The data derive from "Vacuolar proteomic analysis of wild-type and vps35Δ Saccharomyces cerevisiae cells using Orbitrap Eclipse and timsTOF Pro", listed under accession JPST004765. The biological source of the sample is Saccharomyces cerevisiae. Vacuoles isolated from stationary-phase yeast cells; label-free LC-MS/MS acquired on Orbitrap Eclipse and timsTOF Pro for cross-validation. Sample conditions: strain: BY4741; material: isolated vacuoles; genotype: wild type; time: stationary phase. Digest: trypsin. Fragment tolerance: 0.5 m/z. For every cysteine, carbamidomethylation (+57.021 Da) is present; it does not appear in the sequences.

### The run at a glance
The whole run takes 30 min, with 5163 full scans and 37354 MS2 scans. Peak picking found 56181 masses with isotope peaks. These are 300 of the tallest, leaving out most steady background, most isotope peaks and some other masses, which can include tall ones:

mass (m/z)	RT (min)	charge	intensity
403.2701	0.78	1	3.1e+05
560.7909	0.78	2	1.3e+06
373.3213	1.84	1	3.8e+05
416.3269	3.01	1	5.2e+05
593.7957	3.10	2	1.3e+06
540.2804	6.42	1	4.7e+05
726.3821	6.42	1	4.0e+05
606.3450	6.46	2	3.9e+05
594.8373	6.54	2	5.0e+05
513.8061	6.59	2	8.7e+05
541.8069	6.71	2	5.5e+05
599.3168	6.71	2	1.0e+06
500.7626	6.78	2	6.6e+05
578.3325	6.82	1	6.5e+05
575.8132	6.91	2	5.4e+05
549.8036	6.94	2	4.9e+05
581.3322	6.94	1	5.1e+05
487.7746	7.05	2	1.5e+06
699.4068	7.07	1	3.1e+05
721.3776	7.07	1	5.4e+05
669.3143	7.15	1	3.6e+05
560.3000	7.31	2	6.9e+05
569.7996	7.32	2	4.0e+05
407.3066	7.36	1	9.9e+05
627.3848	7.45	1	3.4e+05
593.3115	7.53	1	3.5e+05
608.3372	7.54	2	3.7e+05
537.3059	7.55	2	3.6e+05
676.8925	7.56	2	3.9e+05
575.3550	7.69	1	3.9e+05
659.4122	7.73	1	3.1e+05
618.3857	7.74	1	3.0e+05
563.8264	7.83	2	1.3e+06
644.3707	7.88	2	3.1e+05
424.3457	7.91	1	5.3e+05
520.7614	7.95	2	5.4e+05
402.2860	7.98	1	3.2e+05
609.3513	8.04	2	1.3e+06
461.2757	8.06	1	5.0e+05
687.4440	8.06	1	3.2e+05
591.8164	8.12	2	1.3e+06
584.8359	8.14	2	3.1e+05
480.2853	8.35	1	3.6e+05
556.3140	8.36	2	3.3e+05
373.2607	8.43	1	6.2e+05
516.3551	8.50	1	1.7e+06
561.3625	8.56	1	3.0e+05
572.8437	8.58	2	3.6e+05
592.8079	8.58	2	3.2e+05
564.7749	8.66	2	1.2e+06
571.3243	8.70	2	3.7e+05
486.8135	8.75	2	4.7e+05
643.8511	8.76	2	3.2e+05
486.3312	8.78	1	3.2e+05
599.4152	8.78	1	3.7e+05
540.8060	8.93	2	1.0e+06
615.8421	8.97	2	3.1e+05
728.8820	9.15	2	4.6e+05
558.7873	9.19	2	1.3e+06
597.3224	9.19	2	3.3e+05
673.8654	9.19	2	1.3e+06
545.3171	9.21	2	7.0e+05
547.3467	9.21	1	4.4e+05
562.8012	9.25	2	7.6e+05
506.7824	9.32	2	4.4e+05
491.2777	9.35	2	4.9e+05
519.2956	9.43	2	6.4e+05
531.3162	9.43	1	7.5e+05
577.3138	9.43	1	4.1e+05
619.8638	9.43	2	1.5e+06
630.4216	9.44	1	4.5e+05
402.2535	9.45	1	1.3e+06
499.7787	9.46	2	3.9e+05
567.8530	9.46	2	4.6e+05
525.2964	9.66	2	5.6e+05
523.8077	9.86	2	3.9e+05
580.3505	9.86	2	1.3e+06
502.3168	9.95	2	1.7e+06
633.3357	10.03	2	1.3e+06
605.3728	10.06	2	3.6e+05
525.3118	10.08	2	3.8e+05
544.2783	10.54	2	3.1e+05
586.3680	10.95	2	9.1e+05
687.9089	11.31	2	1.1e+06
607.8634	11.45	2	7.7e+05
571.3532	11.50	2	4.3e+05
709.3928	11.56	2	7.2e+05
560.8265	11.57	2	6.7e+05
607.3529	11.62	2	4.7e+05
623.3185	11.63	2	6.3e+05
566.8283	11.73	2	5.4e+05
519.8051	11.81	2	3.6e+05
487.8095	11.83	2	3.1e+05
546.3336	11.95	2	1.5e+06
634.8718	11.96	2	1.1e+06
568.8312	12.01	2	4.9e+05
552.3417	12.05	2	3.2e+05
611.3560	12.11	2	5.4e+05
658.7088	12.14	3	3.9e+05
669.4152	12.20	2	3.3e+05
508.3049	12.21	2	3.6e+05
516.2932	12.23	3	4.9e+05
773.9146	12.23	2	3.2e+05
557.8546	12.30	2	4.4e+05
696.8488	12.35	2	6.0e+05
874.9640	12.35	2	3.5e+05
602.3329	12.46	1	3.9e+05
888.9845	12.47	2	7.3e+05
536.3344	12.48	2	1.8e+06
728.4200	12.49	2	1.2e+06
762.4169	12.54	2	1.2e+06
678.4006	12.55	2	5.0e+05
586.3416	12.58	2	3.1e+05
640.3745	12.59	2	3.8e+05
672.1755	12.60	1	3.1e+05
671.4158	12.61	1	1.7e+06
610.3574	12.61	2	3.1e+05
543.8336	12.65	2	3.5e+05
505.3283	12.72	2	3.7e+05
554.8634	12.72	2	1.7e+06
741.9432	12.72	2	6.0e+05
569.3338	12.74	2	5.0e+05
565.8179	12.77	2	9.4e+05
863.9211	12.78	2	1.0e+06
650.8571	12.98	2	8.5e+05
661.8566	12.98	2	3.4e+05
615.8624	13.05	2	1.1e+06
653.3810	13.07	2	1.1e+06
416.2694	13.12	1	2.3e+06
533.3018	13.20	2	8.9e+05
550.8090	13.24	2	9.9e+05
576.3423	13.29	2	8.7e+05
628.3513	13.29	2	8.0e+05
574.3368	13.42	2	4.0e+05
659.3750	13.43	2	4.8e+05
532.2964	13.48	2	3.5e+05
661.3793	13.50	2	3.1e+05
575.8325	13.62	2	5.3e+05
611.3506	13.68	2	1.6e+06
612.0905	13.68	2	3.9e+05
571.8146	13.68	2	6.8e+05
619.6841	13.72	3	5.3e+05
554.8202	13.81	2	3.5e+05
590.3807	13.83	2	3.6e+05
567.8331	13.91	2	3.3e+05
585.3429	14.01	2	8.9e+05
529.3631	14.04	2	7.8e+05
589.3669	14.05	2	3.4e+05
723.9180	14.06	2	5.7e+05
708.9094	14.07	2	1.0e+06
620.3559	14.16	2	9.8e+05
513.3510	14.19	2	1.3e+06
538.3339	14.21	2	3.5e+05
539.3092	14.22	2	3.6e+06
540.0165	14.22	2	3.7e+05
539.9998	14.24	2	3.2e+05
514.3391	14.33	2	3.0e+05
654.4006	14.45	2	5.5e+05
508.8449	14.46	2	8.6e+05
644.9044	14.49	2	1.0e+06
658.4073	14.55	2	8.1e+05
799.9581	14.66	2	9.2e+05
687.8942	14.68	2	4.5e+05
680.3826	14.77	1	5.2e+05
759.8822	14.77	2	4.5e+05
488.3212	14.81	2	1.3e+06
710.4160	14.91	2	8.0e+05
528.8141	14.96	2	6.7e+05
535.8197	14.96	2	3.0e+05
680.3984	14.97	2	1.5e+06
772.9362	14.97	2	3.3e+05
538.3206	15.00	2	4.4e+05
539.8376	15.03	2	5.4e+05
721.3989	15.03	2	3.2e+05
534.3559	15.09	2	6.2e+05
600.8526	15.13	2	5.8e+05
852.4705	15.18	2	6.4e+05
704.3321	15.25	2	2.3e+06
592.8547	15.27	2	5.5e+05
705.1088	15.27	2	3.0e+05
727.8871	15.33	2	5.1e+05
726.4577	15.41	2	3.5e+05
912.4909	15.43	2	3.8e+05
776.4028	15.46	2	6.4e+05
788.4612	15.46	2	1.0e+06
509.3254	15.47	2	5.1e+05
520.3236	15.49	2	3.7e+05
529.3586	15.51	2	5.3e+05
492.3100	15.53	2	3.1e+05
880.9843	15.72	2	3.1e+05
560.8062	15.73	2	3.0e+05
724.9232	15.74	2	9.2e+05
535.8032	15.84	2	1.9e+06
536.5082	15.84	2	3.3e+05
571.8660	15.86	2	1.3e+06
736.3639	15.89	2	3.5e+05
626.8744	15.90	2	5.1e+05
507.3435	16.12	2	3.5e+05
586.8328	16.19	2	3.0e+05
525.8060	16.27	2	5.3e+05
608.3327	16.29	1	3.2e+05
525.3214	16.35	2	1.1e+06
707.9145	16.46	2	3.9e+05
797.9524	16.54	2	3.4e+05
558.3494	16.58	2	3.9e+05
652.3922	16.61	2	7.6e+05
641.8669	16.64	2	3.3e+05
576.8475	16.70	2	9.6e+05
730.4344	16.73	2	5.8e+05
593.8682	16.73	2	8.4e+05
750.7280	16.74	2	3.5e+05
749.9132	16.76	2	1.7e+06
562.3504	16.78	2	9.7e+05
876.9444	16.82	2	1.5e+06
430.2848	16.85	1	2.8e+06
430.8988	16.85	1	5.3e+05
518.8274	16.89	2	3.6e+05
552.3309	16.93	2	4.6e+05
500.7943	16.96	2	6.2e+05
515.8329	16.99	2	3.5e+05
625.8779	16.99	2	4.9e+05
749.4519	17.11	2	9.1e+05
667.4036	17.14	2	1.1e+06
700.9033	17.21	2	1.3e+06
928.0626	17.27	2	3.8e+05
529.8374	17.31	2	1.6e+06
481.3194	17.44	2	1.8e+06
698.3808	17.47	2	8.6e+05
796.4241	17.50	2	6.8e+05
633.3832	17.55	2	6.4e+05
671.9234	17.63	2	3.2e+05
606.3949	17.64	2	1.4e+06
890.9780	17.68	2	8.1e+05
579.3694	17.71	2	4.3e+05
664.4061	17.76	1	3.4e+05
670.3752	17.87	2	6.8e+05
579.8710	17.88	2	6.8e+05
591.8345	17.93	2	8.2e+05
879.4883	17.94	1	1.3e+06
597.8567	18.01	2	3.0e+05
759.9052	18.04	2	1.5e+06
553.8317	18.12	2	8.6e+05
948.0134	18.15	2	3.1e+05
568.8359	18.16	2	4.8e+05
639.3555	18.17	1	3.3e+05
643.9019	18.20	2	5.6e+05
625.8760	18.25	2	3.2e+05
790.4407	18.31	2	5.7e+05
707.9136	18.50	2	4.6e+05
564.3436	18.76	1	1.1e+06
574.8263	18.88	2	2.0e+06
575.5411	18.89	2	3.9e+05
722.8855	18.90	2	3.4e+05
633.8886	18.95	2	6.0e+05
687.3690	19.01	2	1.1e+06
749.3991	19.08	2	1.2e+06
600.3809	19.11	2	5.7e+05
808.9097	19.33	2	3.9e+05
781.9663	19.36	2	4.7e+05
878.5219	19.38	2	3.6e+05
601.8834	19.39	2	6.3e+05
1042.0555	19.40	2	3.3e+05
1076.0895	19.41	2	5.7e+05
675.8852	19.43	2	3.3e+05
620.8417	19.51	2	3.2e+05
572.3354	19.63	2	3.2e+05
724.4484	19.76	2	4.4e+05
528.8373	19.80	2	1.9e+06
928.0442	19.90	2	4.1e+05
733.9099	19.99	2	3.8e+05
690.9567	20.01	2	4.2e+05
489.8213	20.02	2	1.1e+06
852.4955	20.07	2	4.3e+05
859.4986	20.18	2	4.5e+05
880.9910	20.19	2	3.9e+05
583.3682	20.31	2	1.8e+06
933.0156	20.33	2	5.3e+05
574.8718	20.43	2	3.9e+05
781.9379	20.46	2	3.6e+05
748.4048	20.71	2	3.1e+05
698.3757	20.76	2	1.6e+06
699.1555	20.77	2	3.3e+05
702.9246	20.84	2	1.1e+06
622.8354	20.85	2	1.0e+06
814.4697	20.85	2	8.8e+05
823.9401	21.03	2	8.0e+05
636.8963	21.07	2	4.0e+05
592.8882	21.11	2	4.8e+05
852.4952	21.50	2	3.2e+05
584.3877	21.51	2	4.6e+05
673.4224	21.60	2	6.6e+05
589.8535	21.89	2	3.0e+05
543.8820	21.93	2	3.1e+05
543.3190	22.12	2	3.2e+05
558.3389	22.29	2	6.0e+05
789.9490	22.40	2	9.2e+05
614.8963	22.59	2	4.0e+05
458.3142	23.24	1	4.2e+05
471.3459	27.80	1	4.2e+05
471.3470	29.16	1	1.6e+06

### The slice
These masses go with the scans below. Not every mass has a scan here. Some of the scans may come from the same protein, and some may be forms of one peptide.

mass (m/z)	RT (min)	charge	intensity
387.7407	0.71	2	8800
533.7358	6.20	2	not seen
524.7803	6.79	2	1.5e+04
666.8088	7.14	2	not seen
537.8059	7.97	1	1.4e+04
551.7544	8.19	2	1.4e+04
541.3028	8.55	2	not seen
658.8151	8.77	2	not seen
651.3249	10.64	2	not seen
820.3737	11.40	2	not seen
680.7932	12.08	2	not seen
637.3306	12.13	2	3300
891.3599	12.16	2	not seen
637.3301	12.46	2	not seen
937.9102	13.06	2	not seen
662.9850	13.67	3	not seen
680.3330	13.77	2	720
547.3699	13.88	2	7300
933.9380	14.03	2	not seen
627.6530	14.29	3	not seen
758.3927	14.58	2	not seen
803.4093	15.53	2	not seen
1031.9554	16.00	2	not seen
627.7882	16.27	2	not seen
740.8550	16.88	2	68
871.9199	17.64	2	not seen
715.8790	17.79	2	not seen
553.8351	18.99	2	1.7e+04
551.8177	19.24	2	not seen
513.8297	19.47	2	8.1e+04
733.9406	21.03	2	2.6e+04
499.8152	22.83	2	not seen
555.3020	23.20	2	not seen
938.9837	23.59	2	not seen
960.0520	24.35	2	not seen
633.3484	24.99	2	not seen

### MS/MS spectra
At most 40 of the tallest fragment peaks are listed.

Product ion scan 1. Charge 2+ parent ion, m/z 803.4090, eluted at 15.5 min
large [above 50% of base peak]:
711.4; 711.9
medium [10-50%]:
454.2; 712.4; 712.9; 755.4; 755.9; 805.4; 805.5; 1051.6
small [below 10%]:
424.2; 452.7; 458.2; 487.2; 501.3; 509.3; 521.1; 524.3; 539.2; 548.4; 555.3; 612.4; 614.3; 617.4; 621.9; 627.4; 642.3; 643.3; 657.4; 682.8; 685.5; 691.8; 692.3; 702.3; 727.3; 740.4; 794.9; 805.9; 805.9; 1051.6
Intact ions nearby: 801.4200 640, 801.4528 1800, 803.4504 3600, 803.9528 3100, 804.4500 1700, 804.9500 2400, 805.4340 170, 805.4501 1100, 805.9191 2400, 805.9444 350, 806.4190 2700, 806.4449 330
Proposed peptide: PSPDGTSALYGVAGSVK
ID confidence: 50%
Peak identities:
711.4 → y15 2+
1051.6 → y11
454.2 → b5
555.3 → b6
617.4 → y7
614.3 → a7
642.3 → b7

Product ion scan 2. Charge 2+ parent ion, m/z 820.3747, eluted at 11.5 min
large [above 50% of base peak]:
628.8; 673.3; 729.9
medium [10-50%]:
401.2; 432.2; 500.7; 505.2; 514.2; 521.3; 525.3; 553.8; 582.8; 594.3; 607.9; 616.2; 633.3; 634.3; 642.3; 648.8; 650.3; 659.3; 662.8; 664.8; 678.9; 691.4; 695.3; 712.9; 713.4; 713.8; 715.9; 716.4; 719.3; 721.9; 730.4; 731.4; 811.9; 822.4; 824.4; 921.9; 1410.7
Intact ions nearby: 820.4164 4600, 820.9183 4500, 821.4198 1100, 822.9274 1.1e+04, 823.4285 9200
Proposed peptide: SESNSKPSPDGTSALY
ID confidence: 75%
Peak identities:
729.9 → b15 2+
673.3 → b14 2+
730.4 → b7
633.3 → b6
616.2 → b6-NH3
401.2 → b4-NH3
505.2 → b5
713.4 → b7-NH3
594.3 → b12 2+ or y6-NH3

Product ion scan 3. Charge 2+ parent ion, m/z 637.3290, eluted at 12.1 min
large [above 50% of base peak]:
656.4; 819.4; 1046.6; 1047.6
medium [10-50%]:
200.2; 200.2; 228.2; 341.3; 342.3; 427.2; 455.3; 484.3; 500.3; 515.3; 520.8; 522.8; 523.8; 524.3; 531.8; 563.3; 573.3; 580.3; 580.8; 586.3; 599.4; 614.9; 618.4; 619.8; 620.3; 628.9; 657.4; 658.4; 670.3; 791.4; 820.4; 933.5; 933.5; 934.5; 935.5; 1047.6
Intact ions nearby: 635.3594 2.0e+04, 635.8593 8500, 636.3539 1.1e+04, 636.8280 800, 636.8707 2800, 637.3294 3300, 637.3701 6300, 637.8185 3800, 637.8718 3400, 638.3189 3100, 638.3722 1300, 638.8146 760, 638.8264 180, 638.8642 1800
Proposed peptide: NIINYGDSIHK
ID confidence: 99%
Peak identities:
1046.6 → y9
656.4 → y6
1047.6 → y9 iso1
819.4 → y7
523.8 → y9 2+
580.3 → y10 2+
341.3 → b3
200.2 → a2
618.4 → b5
933.5 → y8
820.4 → y7 iso1
484.3 → y4
228.2 → b2
455.3 → b4
599.4 → y5
427.2 → a4

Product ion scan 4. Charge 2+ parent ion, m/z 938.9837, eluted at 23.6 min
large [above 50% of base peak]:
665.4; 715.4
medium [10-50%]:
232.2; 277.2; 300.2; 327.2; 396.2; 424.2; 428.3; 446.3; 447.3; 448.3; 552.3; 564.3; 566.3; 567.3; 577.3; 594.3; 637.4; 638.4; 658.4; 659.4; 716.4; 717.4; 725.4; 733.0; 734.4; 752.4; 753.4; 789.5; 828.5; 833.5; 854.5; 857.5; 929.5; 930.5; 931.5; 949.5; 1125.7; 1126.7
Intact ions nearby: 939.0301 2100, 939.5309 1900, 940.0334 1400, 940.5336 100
Proposed peptide: GIEFFASPVTLGPDGIEK
ID confidence: 99%
Peak identities:
665.4 → b6
715.4 → y7
716.4 → y7 iso1
594.3 → b5
1125.7 → y11
637.4 → a6
752.4 → b7
300.2 → b3
1126.7 → y11 iso1
929.5 → y9
566.3 → a5
658.4 → y6
447.3 → b4
828.5 → y8
734.4 → b7-H2O
577.3 → b5-NH3
446.3 → y4
428.3 → y4-H2O
789.5 → y15 2+

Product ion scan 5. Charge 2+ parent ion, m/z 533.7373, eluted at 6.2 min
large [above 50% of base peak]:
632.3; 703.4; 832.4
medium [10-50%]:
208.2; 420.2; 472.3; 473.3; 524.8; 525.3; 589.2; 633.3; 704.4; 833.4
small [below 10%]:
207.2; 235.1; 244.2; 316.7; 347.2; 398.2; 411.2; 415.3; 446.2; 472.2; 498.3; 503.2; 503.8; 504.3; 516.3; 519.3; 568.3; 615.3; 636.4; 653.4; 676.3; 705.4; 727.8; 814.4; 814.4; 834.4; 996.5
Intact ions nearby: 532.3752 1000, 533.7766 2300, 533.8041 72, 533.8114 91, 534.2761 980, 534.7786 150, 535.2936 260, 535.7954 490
Proposed peptide: AYEACGGNPK
ID confidence: 90%
Peak identities:
832.4 → y8
703.4 → y7
632.3 → y6
833.4 → y8 iso1
524.8 → precursor-H2O 2+
704.4 → y7 iso1
472.3 → y5
633.3 → y6 iso1
814.4 → y8-H2O
415.3 → y4
498.3 → y9 2+
615.3 → y6-NH3
316.7 → y6 2+
398.2 → y4-NH3
347.2 → b3-NH3
235.1 → b2
207.2 → a2
244.2 → y2

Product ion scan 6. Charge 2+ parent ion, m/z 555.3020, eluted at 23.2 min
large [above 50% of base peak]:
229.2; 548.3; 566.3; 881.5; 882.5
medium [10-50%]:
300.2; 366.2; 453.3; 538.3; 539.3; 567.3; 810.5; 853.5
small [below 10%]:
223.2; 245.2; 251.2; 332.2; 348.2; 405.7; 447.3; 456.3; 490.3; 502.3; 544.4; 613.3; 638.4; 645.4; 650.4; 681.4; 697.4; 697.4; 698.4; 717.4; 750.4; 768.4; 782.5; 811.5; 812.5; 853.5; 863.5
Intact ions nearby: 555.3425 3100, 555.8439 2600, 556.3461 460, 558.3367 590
Proposed peptide: HLDSLPFAPL
ID confidence: 99%
Peak identities:
566.3 → b5
229.2 → y2
881.5 → b8
548.3 → b5-H2O
810.5 → b7
853.5 → a8
366.2 → b3
567.3 → b5 iso1
300.2 → y3
453.3 → b4
332.2 → b6 2+
811.5 → b7 iso1
223.2 → a2
447.3 → y4
348.2 → b3-H2O
863.5 → b8-H2O
645.4 → b6-H2O
251.2 → b2
544.4 → y5
782.5 → a7

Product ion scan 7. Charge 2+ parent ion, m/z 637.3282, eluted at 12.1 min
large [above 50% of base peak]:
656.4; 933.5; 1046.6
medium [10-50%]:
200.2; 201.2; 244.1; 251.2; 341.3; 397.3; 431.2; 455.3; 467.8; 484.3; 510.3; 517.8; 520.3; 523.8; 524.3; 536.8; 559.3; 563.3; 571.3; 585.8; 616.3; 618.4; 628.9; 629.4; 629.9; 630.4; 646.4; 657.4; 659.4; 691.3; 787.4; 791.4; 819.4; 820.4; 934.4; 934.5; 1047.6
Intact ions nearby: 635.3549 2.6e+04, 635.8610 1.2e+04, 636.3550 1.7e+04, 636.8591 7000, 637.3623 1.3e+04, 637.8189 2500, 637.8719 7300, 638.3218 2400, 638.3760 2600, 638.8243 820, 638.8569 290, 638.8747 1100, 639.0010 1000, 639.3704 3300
The same precursor as scan 3 and at about the same time. The peaks in common include scan 3's b4, b5, y4, y6, y7, y8, y9 and y9 2+.
Proposed peptide: NIINYGDSIHK
ID confidence: 99%
Peak identities:
933.5 → y8
656.4 → y6
1046.6 → y9
523.8 → y9 2+
1047.6 → y9 iso1
819.4 → y7
618.4 → b5
341.3 → b3
397.3 → y3
455.3 → b4
934.4 → y8 iso1
484.3 → y4
200.2 → a2

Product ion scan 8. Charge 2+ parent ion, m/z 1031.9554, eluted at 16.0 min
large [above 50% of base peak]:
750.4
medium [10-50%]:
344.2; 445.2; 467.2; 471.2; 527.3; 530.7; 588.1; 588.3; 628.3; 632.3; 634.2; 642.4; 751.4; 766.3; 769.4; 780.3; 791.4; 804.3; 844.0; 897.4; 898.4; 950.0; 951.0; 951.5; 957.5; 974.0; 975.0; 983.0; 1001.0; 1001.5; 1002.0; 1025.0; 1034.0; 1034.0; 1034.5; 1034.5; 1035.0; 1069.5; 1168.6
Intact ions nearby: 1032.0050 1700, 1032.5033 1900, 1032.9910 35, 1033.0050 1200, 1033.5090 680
Proposed peptide: VPM[Oxidation]ENYFPDYTGGSDINK
ID confidence: 90%
Peak identities:
750.4 → b6
1069.5 → y10
445.2 → a4
344.2 → b3
751.4 → b6 iso1
471.2 → y4-H2O
791.4 → y8
897.4 → b7

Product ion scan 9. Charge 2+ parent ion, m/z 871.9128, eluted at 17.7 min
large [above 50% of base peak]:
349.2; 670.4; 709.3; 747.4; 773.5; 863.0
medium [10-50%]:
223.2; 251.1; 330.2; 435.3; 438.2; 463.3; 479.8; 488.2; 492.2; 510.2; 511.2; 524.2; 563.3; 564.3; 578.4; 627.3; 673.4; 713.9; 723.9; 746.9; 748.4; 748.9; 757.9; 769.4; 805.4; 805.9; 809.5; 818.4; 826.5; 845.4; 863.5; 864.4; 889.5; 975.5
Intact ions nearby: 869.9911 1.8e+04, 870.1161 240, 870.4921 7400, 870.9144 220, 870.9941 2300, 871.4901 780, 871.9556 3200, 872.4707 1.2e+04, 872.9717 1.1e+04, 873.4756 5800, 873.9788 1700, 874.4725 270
Proposed peptide: SYSGDAQFNPLTDSIK
ID confidence: 75%
Peak identities:
773.5 → y7
709.3 → b7
863.0 → precursor-H2O 2+
746.9 → y14 2+
223.2 → a2
251.1 → b2
563.3 → y5
510.2 → b5
435.3 → y8-H2O 2+
492.2 → b5-H2O

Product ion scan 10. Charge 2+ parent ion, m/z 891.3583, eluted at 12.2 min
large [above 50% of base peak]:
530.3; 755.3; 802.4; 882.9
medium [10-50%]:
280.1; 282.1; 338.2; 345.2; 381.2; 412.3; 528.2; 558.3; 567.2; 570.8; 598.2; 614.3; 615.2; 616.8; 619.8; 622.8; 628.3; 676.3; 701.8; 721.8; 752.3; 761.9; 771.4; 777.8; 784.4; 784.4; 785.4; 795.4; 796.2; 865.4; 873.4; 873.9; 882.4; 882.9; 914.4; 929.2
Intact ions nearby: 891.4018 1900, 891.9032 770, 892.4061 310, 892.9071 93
Proposed peptide: NEGIDM[Oxidation]THNPEFTTC
ID confidence: 99%
Peak identities:
802.4 → b14 2+
280.1 → y2
528.2 → y4
381.2 → y3
882.4 → precursor-H2O 2+
676.3 → b6
914.4 → b8

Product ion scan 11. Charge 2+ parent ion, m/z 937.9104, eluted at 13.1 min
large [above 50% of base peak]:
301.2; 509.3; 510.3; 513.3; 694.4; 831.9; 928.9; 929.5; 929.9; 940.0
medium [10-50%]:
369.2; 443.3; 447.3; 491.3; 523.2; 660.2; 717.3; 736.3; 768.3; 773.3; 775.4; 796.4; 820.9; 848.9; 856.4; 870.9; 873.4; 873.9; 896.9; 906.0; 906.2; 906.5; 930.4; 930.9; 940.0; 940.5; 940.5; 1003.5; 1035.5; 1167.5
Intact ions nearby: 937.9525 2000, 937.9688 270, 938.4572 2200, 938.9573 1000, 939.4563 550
Proposed peptide: VIDNADDEYM[Oxidation]ALM[Oxidation]SQK
ID confidence: 90%
Peak identities:
509.3 → y4
928.9 → precursor-H2O 2+
831.9 → y14 2+
513.3 → b5
1003.5 → y8
491.3 → y4-H2O
1035.5 → b9
717.3 → y12 2+

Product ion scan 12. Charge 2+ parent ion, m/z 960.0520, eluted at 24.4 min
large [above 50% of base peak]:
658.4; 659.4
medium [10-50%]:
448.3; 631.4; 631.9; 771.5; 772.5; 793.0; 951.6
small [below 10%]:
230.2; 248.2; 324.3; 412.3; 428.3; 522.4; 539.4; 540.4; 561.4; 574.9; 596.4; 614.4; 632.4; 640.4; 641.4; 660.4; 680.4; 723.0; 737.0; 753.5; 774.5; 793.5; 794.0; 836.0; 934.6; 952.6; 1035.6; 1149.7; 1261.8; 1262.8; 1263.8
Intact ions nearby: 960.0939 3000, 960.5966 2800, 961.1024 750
Proposed peptide: VNVIGGHSGITIIPLISQT
ID confidence: 99%
Peak identities:
658.4 → y6
659.4 → y6 iso1
448.3 → y4
631.4 → b13 2+
793.0 → b16 2+
771.5 → y7
1261.8 → b13
1035.6 → b11
540.4 → b6
1262.8 → b13 iso1
574.9 → b12 2+
753.5 → y7-H2O
641.4 → y6-NH3
522.4 → b6-H2O
561.4 → y5
934.6 → b10
230.2 → y2-H2O
640.4 → y6-H2O
248.2 → y2

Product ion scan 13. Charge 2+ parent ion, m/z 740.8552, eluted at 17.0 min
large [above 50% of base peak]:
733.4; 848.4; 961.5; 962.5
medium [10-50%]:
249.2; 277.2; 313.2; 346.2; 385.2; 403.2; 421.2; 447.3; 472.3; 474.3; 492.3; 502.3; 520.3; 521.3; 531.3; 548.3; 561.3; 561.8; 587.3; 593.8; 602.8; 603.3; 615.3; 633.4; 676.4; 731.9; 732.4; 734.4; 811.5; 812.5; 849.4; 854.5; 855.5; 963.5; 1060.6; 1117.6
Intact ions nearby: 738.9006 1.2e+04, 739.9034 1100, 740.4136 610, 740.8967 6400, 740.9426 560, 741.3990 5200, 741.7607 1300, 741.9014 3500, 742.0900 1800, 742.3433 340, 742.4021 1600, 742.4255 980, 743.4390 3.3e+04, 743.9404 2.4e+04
Proposed peptide: EFSGVLDGQTWNK
ID confidence: 99%
Peak identities:
961.5 → y8
848.4 → y7
962.5 → y8 iso1
733.4 → y6
502.3 → b5-H2O
492.3 → a5
277.2 → b2
1060.6 → y9
520.3 → b5
548.3 → y4
403.2 → b4-H2O
615.3 → b6-H2O
849.4 → y7 iso1
734.4 → y6 iso1
633.4 → b6
447.3 → y3
421.2 → b4
602.8 → y11 2+
249.2 → a2
676.4 → y5
346.2 → b3-H2O
472.3 → y8-H2O 2+
731.9 → precursor-H2O 2+
1117.6 → y10
593.8 → y11-H2O 2+

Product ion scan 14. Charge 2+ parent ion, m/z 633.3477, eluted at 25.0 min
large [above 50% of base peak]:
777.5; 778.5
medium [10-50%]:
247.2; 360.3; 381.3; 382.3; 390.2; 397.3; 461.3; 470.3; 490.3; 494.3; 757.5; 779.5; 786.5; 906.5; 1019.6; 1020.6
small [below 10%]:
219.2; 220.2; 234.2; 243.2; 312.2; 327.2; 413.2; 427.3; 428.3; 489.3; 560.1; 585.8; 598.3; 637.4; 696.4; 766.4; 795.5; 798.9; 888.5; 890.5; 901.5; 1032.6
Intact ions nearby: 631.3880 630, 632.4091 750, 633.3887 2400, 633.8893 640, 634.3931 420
Proposed peptide: FVLEPWIFSK
ID confidence: 99%
Peak identities:
777.5 → y6
778.5 → y6 iso1
247.2 → b2
360.3 → b3
1019.6 → y8
494.3 → y4
1020.6 → y8 iso1
461.3 → a4
906.5 → y7
381.3 → y3
234.2 → y2
888.5 → y7-H2O
219.2 → a2
489.3 → b4
1032.6 → b8
560.1 → y9 2+

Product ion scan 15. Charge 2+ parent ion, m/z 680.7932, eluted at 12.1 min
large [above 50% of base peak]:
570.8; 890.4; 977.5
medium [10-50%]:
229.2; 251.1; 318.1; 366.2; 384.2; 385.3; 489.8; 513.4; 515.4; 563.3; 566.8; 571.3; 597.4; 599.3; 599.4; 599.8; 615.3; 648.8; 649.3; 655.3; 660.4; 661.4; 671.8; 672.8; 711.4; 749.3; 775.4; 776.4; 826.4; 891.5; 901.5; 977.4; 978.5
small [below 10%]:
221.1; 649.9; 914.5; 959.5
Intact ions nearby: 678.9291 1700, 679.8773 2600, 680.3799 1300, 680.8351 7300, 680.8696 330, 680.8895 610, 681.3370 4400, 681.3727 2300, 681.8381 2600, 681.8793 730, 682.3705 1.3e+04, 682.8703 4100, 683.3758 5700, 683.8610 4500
Proposed peptide: YGYSDDM[Oxidation]GARPL
ID confidence: 99%
Peak identities:
570.8 → y10 2+
890.4 → y8
977.5 → y9
671.8 → precursor-H2O 2+
978.5 → y9 iso1
513.4 → y5
384.2 → b3
385.3 → y3
615.3 → b11 2+
366.2 → b3-H2O
229.2 → y2
599.4 → y11 2+
660.4 → y6
566.8 → b10 2+
891.5 → y8 iso1
775.4 → y7
959.5 → y9-H2O
221.1 → b2

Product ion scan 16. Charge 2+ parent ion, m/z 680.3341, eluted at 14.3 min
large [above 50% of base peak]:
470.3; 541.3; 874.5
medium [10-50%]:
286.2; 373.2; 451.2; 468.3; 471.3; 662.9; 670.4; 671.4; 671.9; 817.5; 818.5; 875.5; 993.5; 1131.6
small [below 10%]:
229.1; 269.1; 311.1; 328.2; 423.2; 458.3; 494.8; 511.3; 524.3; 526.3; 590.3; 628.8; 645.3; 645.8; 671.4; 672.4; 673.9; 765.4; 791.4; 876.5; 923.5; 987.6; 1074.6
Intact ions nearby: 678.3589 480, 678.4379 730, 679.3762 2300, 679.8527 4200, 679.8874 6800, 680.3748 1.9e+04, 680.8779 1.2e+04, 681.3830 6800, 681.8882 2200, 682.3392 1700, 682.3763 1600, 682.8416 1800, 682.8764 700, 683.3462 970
Proposed peptide: NNGSLGFEAPTPR
ID confidence: 99%
Peak identities:
874.5 → y8
541.3 → y5
470.3 → y4
670.4 → y6
817.5 → y7
875.5 → y8 iso1
468.3 → b5-H2O
286.2 → b3
818.5 → y7 iso1
471.3 → y4 iso1
373.2 → b4 or y3
1131.6 → y11
458.3 → a5
526.3 → b6-NH3
987.6 → y9
1074.6 → y10
524.3 → y5-NH3
791.4 → a8
269.1 → b3-NH3
229.1 → b2

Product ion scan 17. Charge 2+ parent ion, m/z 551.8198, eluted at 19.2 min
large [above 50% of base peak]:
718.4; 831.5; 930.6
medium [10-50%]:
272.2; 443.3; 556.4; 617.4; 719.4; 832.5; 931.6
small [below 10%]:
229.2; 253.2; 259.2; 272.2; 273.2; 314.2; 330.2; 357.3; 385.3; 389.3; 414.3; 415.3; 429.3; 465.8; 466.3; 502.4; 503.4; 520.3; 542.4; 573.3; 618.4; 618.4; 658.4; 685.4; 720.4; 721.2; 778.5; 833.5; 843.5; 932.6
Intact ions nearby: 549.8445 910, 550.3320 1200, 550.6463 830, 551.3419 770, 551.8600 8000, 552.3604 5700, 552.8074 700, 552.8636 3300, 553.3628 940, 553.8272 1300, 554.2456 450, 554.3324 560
Proposed peptide: TAVITDLLEK
ID confidence: 99%
Peak identities:
831.5 → y7
718.4 → y6
930.6 → y8
719.4 → y6 iso1
832.5 → y7 iso1
617.4 → y5
272.2 → b3
931.6 → y8 iso1
389.3 → y3
502.4 → y4
573.3 → a6
357.3 → a4
618.4 → y5 iso1
465.8 → y8 2+
385.3 → b4
259.2 → y2-NH3

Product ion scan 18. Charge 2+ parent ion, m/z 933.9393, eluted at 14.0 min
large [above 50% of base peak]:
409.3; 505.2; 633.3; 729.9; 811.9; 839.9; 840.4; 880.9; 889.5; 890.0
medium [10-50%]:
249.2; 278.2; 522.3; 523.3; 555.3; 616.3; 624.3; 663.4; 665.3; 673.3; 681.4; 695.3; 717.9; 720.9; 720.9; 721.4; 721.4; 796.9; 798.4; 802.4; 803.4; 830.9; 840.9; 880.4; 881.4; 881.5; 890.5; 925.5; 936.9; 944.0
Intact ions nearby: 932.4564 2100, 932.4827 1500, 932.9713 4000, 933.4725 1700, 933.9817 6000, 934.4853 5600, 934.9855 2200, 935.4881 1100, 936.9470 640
Proposed peptide: SESNSKPSPDGTSALYGVA
ID confidence: 90%
Peak identities:
889.5 → b18 2+
729.9 → b15 2+
409.3 → y4
505.2 → b5
839.9 → b17 2+
633.3 → b6
522.3 → y5
616.3 → b6-NH3

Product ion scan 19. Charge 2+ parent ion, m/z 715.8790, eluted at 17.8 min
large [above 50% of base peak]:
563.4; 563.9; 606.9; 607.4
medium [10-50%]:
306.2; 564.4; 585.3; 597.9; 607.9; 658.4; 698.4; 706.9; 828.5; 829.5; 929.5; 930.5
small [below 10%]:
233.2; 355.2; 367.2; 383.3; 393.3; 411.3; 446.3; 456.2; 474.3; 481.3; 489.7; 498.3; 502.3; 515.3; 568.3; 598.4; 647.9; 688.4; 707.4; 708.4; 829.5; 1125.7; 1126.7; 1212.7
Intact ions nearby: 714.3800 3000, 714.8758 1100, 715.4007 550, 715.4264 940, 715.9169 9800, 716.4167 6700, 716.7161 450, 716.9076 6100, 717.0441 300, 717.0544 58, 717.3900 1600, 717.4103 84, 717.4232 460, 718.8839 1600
Relative to scan 4, the neutral mass is about 446.21 Da lighter. Recurring here: scan 4's y4, y6, y8, y9 and y11. Moved by the same mass: that scan's b7 to 306.2 (b3 here).
Proposed peptide: FASPVTLGPDGIEK
ID confidence: 90%
Peak identities:
563.4 → y11 2+
606.9 → y12 2+
929.5 → y9
306.2 → b3
930.5 → y9 iso1
828.5 → y8
658.4 → y6
597.9 → y12-H2O 2+
585.3 → b6-H2O
698.4 → b7-H2O
706.9 → precursor-H2O 2+
829.5 → y8 iso1
1125.7 → y11
688.4 → a7
1126.7 → y11 iso1
502.3 → b5
1212.7 → y12
474.3 → a5
446.3 → y4

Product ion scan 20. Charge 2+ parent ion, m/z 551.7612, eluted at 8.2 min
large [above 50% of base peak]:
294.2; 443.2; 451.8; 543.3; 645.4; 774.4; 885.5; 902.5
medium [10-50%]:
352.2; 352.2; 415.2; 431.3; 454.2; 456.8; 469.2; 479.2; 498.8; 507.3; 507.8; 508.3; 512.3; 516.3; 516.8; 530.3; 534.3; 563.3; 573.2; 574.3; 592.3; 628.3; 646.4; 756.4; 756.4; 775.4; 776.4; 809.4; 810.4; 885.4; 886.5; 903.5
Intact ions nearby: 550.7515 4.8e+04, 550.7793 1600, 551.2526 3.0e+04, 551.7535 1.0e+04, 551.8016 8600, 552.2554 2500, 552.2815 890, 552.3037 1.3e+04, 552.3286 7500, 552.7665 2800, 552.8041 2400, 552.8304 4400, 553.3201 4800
Proposed peptide: AEQEDVHFK
ID confidence: 99%
Peak identities:
902.5 → y7
774.4 → y6
451.8 → y7 2+
645.4 → y5
294.2 → y2
775.4 → y6 iso1
530.3 → y4
431.3 → y3
573.2 → b5
903.5 → y7 iso1
646.4 → y5 iso1
516.3 → y8 2+
756.4 → y6-H2O
809.4 → b7
628.3 → y5-NH3
885.4 → y7-NH3

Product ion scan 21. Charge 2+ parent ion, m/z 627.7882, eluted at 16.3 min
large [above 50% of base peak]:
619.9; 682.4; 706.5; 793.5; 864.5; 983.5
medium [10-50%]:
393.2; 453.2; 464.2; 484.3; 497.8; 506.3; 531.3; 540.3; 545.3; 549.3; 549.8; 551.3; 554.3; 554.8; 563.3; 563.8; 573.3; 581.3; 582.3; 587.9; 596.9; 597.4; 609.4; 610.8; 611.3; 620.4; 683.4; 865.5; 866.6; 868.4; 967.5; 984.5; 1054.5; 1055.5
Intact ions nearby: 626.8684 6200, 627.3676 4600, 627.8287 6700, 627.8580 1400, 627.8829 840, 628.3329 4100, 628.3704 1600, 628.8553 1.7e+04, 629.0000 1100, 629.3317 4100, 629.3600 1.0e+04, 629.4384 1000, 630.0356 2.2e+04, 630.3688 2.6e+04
Proposed peptide: SLADWTQDYR
ID confidence: 99%
Peak identities:
682.4 → y5
983.5 → y7
868.4 → y6
1054.5 → y8
581.3 → y4
563.3 → y4-H2O
453.2 → y3
573.3 → b5
1055.5 → y8 iso1
683.4 → y5 iso1
582.3 → y4 iso1
984.5 → y7 iso1
545.3 → a5

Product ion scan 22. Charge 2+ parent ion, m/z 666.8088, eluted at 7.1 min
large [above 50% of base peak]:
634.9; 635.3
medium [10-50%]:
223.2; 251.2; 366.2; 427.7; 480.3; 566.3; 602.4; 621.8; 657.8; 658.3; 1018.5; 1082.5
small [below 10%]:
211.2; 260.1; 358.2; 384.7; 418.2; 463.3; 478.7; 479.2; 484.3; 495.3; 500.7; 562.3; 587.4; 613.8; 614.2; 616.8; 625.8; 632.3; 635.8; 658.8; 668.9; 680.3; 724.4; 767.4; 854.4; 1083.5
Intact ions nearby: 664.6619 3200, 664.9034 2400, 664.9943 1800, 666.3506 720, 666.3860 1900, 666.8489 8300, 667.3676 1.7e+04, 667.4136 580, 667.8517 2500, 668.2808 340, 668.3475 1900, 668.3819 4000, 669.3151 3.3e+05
Proposed peptide: HLDEATGEM[Oxidation]VSK
ID confidence: 99%
Peak identities:
251.2 → b2
657.8 → precursor-H2O 2+
223.2 → a2
566.3 → b5
480.3 → y4
366.2 → b3
1082.5 → y10
500.7 → b9 2+
724.4 → b7
484.3 → y9 2+
495.3 → b4
1083.5 → y10 iso1
463.3 → y4-NH3
767.4 → y7

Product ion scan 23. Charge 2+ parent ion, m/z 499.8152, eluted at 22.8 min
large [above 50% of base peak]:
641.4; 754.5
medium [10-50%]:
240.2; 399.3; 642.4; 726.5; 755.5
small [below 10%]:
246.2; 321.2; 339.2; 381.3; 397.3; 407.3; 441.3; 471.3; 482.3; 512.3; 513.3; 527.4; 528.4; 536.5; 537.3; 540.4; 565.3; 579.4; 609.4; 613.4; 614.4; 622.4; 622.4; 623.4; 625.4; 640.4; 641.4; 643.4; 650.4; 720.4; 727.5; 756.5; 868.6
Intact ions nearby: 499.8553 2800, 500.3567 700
Proposed peptide: NKLDGLIIL
ID confidence: 99%
Peak identities:
754.5 → b7
641.4 → b6
755.5 → b7 iso1
726.5 → a7
321.2 → b6 2+
623.4 → b6-H2O
625.4 → y6-H2O
339.2 → b3-NH3
613.4 → a6

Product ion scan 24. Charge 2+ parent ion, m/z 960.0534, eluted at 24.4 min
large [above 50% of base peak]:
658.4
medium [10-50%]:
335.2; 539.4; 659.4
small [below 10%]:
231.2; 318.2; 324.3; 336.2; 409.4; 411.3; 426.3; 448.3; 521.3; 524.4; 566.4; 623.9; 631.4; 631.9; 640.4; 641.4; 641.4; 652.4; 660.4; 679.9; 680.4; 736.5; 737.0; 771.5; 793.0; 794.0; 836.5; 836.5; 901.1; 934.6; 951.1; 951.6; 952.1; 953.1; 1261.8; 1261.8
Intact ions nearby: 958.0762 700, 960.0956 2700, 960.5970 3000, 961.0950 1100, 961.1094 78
The same precursor as scan 12 and at about the same time. Shared peaks include scan 12's b10, b13, b13 2+, b16 2+, y4, y6 and y7.
Proposed peptide: VNVIGGHSGITIIPLISQT
ID confidence: 99%
Peak identities:
658.4 → y6
659.4 → y6 iso1
335.2 → y3
411.3 → b9 2+
736.5 → a8
631.4 → b13 2+
448.3 → y4
934.6 → b10
793.0 → b16 2+
771.5 → y7
640.4 → y6-H2O
1261.8 → b13
318.2 → y3-NH3
951.1 → precursor-H2O 2+
836.5 → b17 2+
679.9 → b14 2+
409.4 → b4-NH3
231.2 → y2-NH3
426.3 → b4

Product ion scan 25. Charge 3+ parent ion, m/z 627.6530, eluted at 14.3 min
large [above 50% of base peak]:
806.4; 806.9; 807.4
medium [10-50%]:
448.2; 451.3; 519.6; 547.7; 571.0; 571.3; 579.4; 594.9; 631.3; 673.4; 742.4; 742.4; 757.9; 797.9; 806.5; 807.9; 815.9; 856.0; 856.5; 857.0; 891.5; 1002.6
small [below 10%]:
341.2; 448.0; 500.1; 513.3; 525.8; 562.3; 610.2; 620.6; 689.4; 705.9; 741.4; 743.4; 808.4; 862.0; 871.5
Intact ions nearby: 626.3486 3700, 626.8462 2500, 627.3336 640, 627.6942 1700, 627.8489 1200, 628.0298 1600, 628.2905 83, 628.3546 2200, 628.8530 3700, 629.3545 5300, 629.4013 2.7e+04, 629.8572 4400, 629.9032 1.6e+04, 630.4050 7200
Proposed peptide: VAVPSRGDVEEYQYLR
ID confidence: 99%
Peak identities:
806.4 → y13 2+
579.4 → y4
856.0 → y14 2+
891.5 → y15 2+
571.3 → y14 3+
594.9 → y15 3+
451.3 → y3
742.4 → y5
757.9 → y12 2+
610.2 → b6
871.5 → y6

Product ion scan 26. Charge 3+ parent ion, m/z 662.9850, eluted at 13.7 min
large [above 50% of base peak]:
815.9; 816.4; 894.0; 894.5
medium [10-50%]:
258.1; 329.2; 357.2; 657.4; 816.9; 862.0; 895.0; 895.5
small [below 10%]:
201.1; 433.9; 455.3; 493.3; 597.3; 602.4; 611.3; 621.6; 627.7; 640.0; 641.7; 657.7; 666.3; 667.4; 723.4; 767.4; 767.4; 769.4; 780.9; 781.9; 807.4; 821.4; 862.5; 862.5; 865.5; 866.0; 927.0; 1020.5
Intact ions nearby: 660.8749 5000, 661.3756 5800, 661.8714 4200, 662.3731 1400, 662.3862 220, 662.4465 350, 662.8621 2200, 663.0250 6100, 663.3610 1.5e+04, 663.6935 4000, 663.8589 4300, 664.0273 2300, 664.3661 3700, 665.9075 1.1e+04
Proposed peptide: AEGVANLHLDEATGEM[Oxidation]VSK
ID confidence: 90%
Peak identities:
894.0 → y17 2+
815.9 → y15 2+
258.1 → b3
357.2 → b4
657.4 → precursor-H2O 3+
329.2 → a4
666.3 → y6
767.4 → y7
201.1 → b2
1020.5 → b10
723.4 → y13 2+
821.4 → y8-NH3
865.5 → y16 2+

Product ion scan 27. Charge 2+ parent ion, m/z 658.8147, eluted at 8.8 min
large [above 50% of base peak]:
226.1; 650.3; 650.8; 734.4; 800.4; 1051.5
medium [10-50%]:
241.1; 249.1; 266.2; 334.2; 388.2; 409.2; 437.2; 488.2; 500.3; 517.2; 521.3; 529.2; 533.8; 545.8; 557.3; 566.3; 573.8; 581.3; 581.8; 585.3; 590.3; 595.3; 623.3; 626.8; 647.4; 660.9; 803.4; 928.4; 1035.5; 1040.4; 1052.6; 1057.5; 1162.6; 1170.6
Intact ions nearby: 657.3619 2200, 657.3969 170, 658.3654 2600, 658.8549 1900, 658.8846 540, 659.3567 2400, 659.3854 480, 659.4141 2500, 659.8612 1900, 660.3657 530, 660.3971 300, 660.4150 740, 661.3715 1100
Proposed peptide: HQNGFSEQEIK
ID confidence: 99%
Peak identities:
1051.5 → y9
800.4 → b7
266.2 → b2
437.2 → b4
529.2 → b9 2+
1040.4 → b9-NH3
517.2 → y4
1052.6 → y9 iso1
566.3 → b5-H2O
500.3 → y4-NH3
590.3 → y10 2+
249.1 → b2-NH3
409.2 → a4
1057.5 → b9
1170.6 → b10
928.4 → b8

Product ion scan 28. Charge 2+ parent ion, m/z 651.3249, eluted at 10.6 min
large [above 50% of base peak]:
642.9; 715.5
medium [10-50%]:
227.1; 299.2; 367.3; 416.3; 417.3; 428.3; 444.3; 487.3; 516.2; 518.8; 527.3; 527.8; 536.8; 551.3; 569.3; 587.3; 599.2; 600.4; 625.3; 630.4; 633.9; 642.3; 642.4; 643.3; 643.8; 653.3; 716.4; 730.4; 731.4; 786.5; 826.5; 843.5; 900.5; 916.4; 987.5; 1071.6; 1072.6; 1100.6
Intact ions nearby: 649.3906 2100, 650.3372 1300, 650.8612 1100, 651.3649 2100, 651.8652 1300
Proposed peptide: TEGNGGADLAIQR
ID confidence: 99%
Peak identities:
715.5 → y6
900.5 → y9
1071.6 → y11
642.4 → precursor-H2O 2+
786.5 → y7
487.3 → y4
716.4 → y6 iso1
843.5 → y8
587.3 → b7
416.3 → y3
826.5 → y8-NH3
516.2 → b6
600.4 → y5
1072.6 → y11 iso1
527.3 → y11-H2O 2+
569.3 → b7-H2O

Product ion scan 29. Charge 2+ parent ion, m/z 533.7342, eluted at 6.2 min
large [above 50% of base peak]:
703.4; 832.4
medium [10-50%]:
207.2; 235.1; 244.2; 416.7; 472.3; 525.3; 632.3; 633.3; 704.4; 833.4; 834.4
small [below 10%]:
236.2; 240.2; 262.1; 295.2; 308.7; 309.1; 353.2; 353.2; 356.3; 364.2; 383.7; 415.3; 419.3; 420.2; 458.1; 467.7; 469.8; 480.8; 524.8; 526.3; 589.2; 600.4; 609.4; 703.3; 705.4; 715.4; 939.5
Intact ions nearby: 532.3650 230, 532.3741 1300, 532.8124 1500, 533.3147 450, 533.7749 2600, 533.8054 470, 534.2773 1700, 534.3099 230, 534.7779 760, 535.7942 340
The same precursor as scan 5 and at about the same time. Shared peaks include scan 5's b2, y2, y4, y5, y6, y7 and y8.
Proposed peptide: AYEACGGNPK
ID confidence: 99%
Peak identities:
832.4 → y8
703.4 → y7
632.3 → y6
833.4 → y8 iso1
207.2 → a2
235.1 → b2
633.3 → y6 iso1
416.7 → y8 2+
244.2 → y2
472.3 → y5
415.3 → y4
364.2 → b3
524.8 → precursor-H2O 2+

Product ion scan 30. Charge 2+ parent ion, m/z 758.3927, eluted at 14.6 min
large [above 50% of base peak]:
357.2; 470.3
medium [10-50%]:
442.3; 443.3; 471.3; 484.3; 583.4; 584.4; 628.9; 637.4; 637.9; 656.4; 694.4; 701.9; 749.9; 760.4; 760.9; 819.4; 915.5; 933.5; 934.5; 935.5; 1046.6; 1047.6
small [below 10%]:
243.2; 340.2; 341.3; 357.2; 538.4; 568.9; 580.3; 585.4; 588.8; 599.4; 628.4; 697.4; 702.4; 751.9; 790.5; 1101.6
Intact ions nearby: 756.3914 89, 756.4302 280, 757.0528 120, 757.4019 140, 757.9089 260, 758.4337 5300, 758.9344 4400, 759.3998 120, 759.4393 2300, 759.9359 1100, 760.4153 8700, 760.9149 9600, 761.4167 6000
Against scan 3, this peptide measures about 242.13 Da heavier. The peaks in common include that scan's y4, y5, y6, y7, y8, y9 and y10 2+. Moved by the same mass: that scan's b2 to 470.3 (b4 here), b3 to 583.4 (b5 here), b4 to 697.4 (b6 here).
Proposed peptide: IENIINYGDSIHK
ID confidence: 99%
Peak identities:
357.2 → b3
470.3 → b4
933.5 → y8
656.4 → y6
637.4 → y11 2+
471.3 → b4 iso1
819.4 → y7
583.4 → b5
1046.6 → y9
915.5 → y8-H2O
934.5 → y8 iso1
442.3 → a4
701.9 → y12 2+
484.3 → y4
584.4 → b5 iso1
697.4 → b6
243.2 → b2
628.4 → y11-H2O 2+
580.3 → y10 2+
340.2 → b3-NH3
599.4 → y5
1101.6 → b10-H2O

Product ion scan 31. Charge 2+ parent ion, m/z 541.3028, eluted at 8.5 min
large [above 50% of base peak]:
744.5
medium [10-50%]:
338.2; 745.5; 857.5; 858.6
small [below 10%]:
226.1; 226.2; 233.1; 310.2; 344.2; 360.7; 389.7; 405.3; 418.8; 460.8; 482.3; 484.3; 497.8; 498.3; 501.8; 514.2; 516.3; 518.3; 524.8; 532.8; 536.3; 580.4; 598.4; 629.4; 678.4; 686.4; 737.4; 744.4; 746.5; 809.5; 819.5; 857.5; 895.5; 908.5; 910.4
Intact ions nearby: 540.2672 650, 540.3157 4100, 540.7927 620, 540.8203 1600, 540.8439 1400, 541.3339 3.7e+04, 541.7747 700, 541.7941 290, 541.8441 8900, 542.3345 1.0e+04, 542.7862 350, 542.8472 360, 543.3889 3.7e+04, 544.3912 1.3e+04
Proposed peptide: SHIPTNSVVK
ID confidence: 99%
Peak identities:
744.5 → y7
338.2 → b3
745.5 → y7 iso1
857.5 → y8
737.4 → b7
536.3 → b5
518.3 → b5-H2O
497.8 → y9 2+
819.5 → b8-NH3
310.2 → a3
629.4 → y6-H2O

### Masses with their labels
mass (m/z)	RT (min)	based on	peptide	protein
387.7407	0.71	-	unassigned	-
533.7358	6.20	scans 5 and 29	AYEACGGNPK	YVC1
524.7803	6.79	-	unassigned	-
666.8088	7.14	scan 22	HLDEATGEM[Oxidation]VSK	KRS1
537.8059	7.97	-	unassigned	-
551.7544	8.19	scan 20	AEQEDVHFK	YVC1
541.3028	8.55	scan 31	SHIPTNSVVK	MDH1
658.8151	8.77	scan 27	HQNGFSEQEIK	GPA2
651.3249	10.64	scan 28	TEGNGGADLAIQR	TPO1
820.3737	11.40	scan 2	SESNSKPSPDGTSALY (uncertain)	DPL1, if the peptide is right
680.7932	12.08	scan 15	YGYSDDM[Oxidation]GARPL	HSP104
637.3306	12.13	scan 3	NIINYGDSIHK	EXG2
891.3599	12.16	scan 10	NEGIDM[Oxidation]THNPEFTTC	KRS1
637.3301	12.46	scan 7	NIINYGDSIHK	EXG2
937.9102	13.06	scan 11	VIDNADDEYM[Oxidation]ALM[Oxidation]SQK	YVC1
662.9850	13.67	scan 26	AEGVANLHLDEATGEM[Oxidation]VSK	KRS1
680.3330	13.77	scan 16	NNGSLGFEAPTPR	YVC1
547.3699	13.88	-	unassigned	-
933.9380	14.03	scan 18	SESNSKPSPDGTSALYGVA	DPL1
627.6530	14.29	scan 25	VAVPSRGDVEEYQYLR	TPS1
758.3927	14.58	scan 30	IENIINYGDSIHK	EXG2
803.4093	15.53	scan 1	PSPDGTSALYGVAGSVK (uncertain)	DPL1, if the peptide is right
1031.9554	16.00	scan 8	VPM[Oxidation]ENYFPDYTGGSDINK	GPA2
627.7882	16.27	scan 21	SLADWTQDYR	EXG2
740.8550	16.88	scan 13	EFSGVLDGQTWNK	YBR056W
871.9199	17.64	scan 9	SYSGDAQFNPLTDSIK (uncertain)	ACO2, if the peptide is right
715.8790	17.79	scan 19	FASPVTLGPDGIEK	MDH1
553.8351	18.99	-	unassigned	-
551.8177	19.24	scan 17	TAVITDLLEK	YVC1
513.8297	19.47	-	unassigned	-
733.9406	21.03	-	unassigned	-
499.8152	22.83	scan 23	NKLDGLIIL	PFK1
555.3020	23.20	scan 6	HLDSLPFAPL	YBR056W
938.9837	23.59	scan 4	GIEFFASPVTLGPDGIEK	MDH1
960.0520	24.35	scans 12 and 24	VNVIGGHSGITIIPLISQT	MDH1
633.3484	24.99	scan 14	FVLEPWIFSK	YBR056W

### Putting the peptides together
- Scans 3, 7, 21 and 30: 3 peptides of Glucan 1,3-beta-glucosidase 2 (EXG2, P52911). These scans cover residues 351-363 and 420-429 of its 562 residues.
- Scans 4, 12, 19, 24 and 31: 4 peptides of Malate dehydrogenase, mitochondrial (MDH1, P17505). These scans cover residues 62-71, 189-207 and 281-298 of its 334 residues.
- Scans 5, 11, 16, 17, 20 and 29: 5 peptides of Calcium channel YVC1 (YVC1, Q12324). These scans cover residues 21-33, 75-84, 465-480, 604-612 and 658-667 of its 675 residues.
- Scans 6, 13 and 14: 3 peptides of Uncharacterized glycosyl hydrolase YBR056W (YBR056W, P38081). These scans cover residues 55-64, 137-146 and 333-345 of its 501 residues.
- Scans 8 and 27: 2 peptides of Guanine nucleotide-binding protein alpha-2 subunit (GPA2, P10823). These scans cover residues 147-157 and 377-394 of its 449 residues.
- Scans 10, 22 and 26: 3 peptides of Lysine--tRNA ligase, cytoplasmic (KRS1, P15180). These scans cover residues 11-29 and 327-341 of its 591 residues.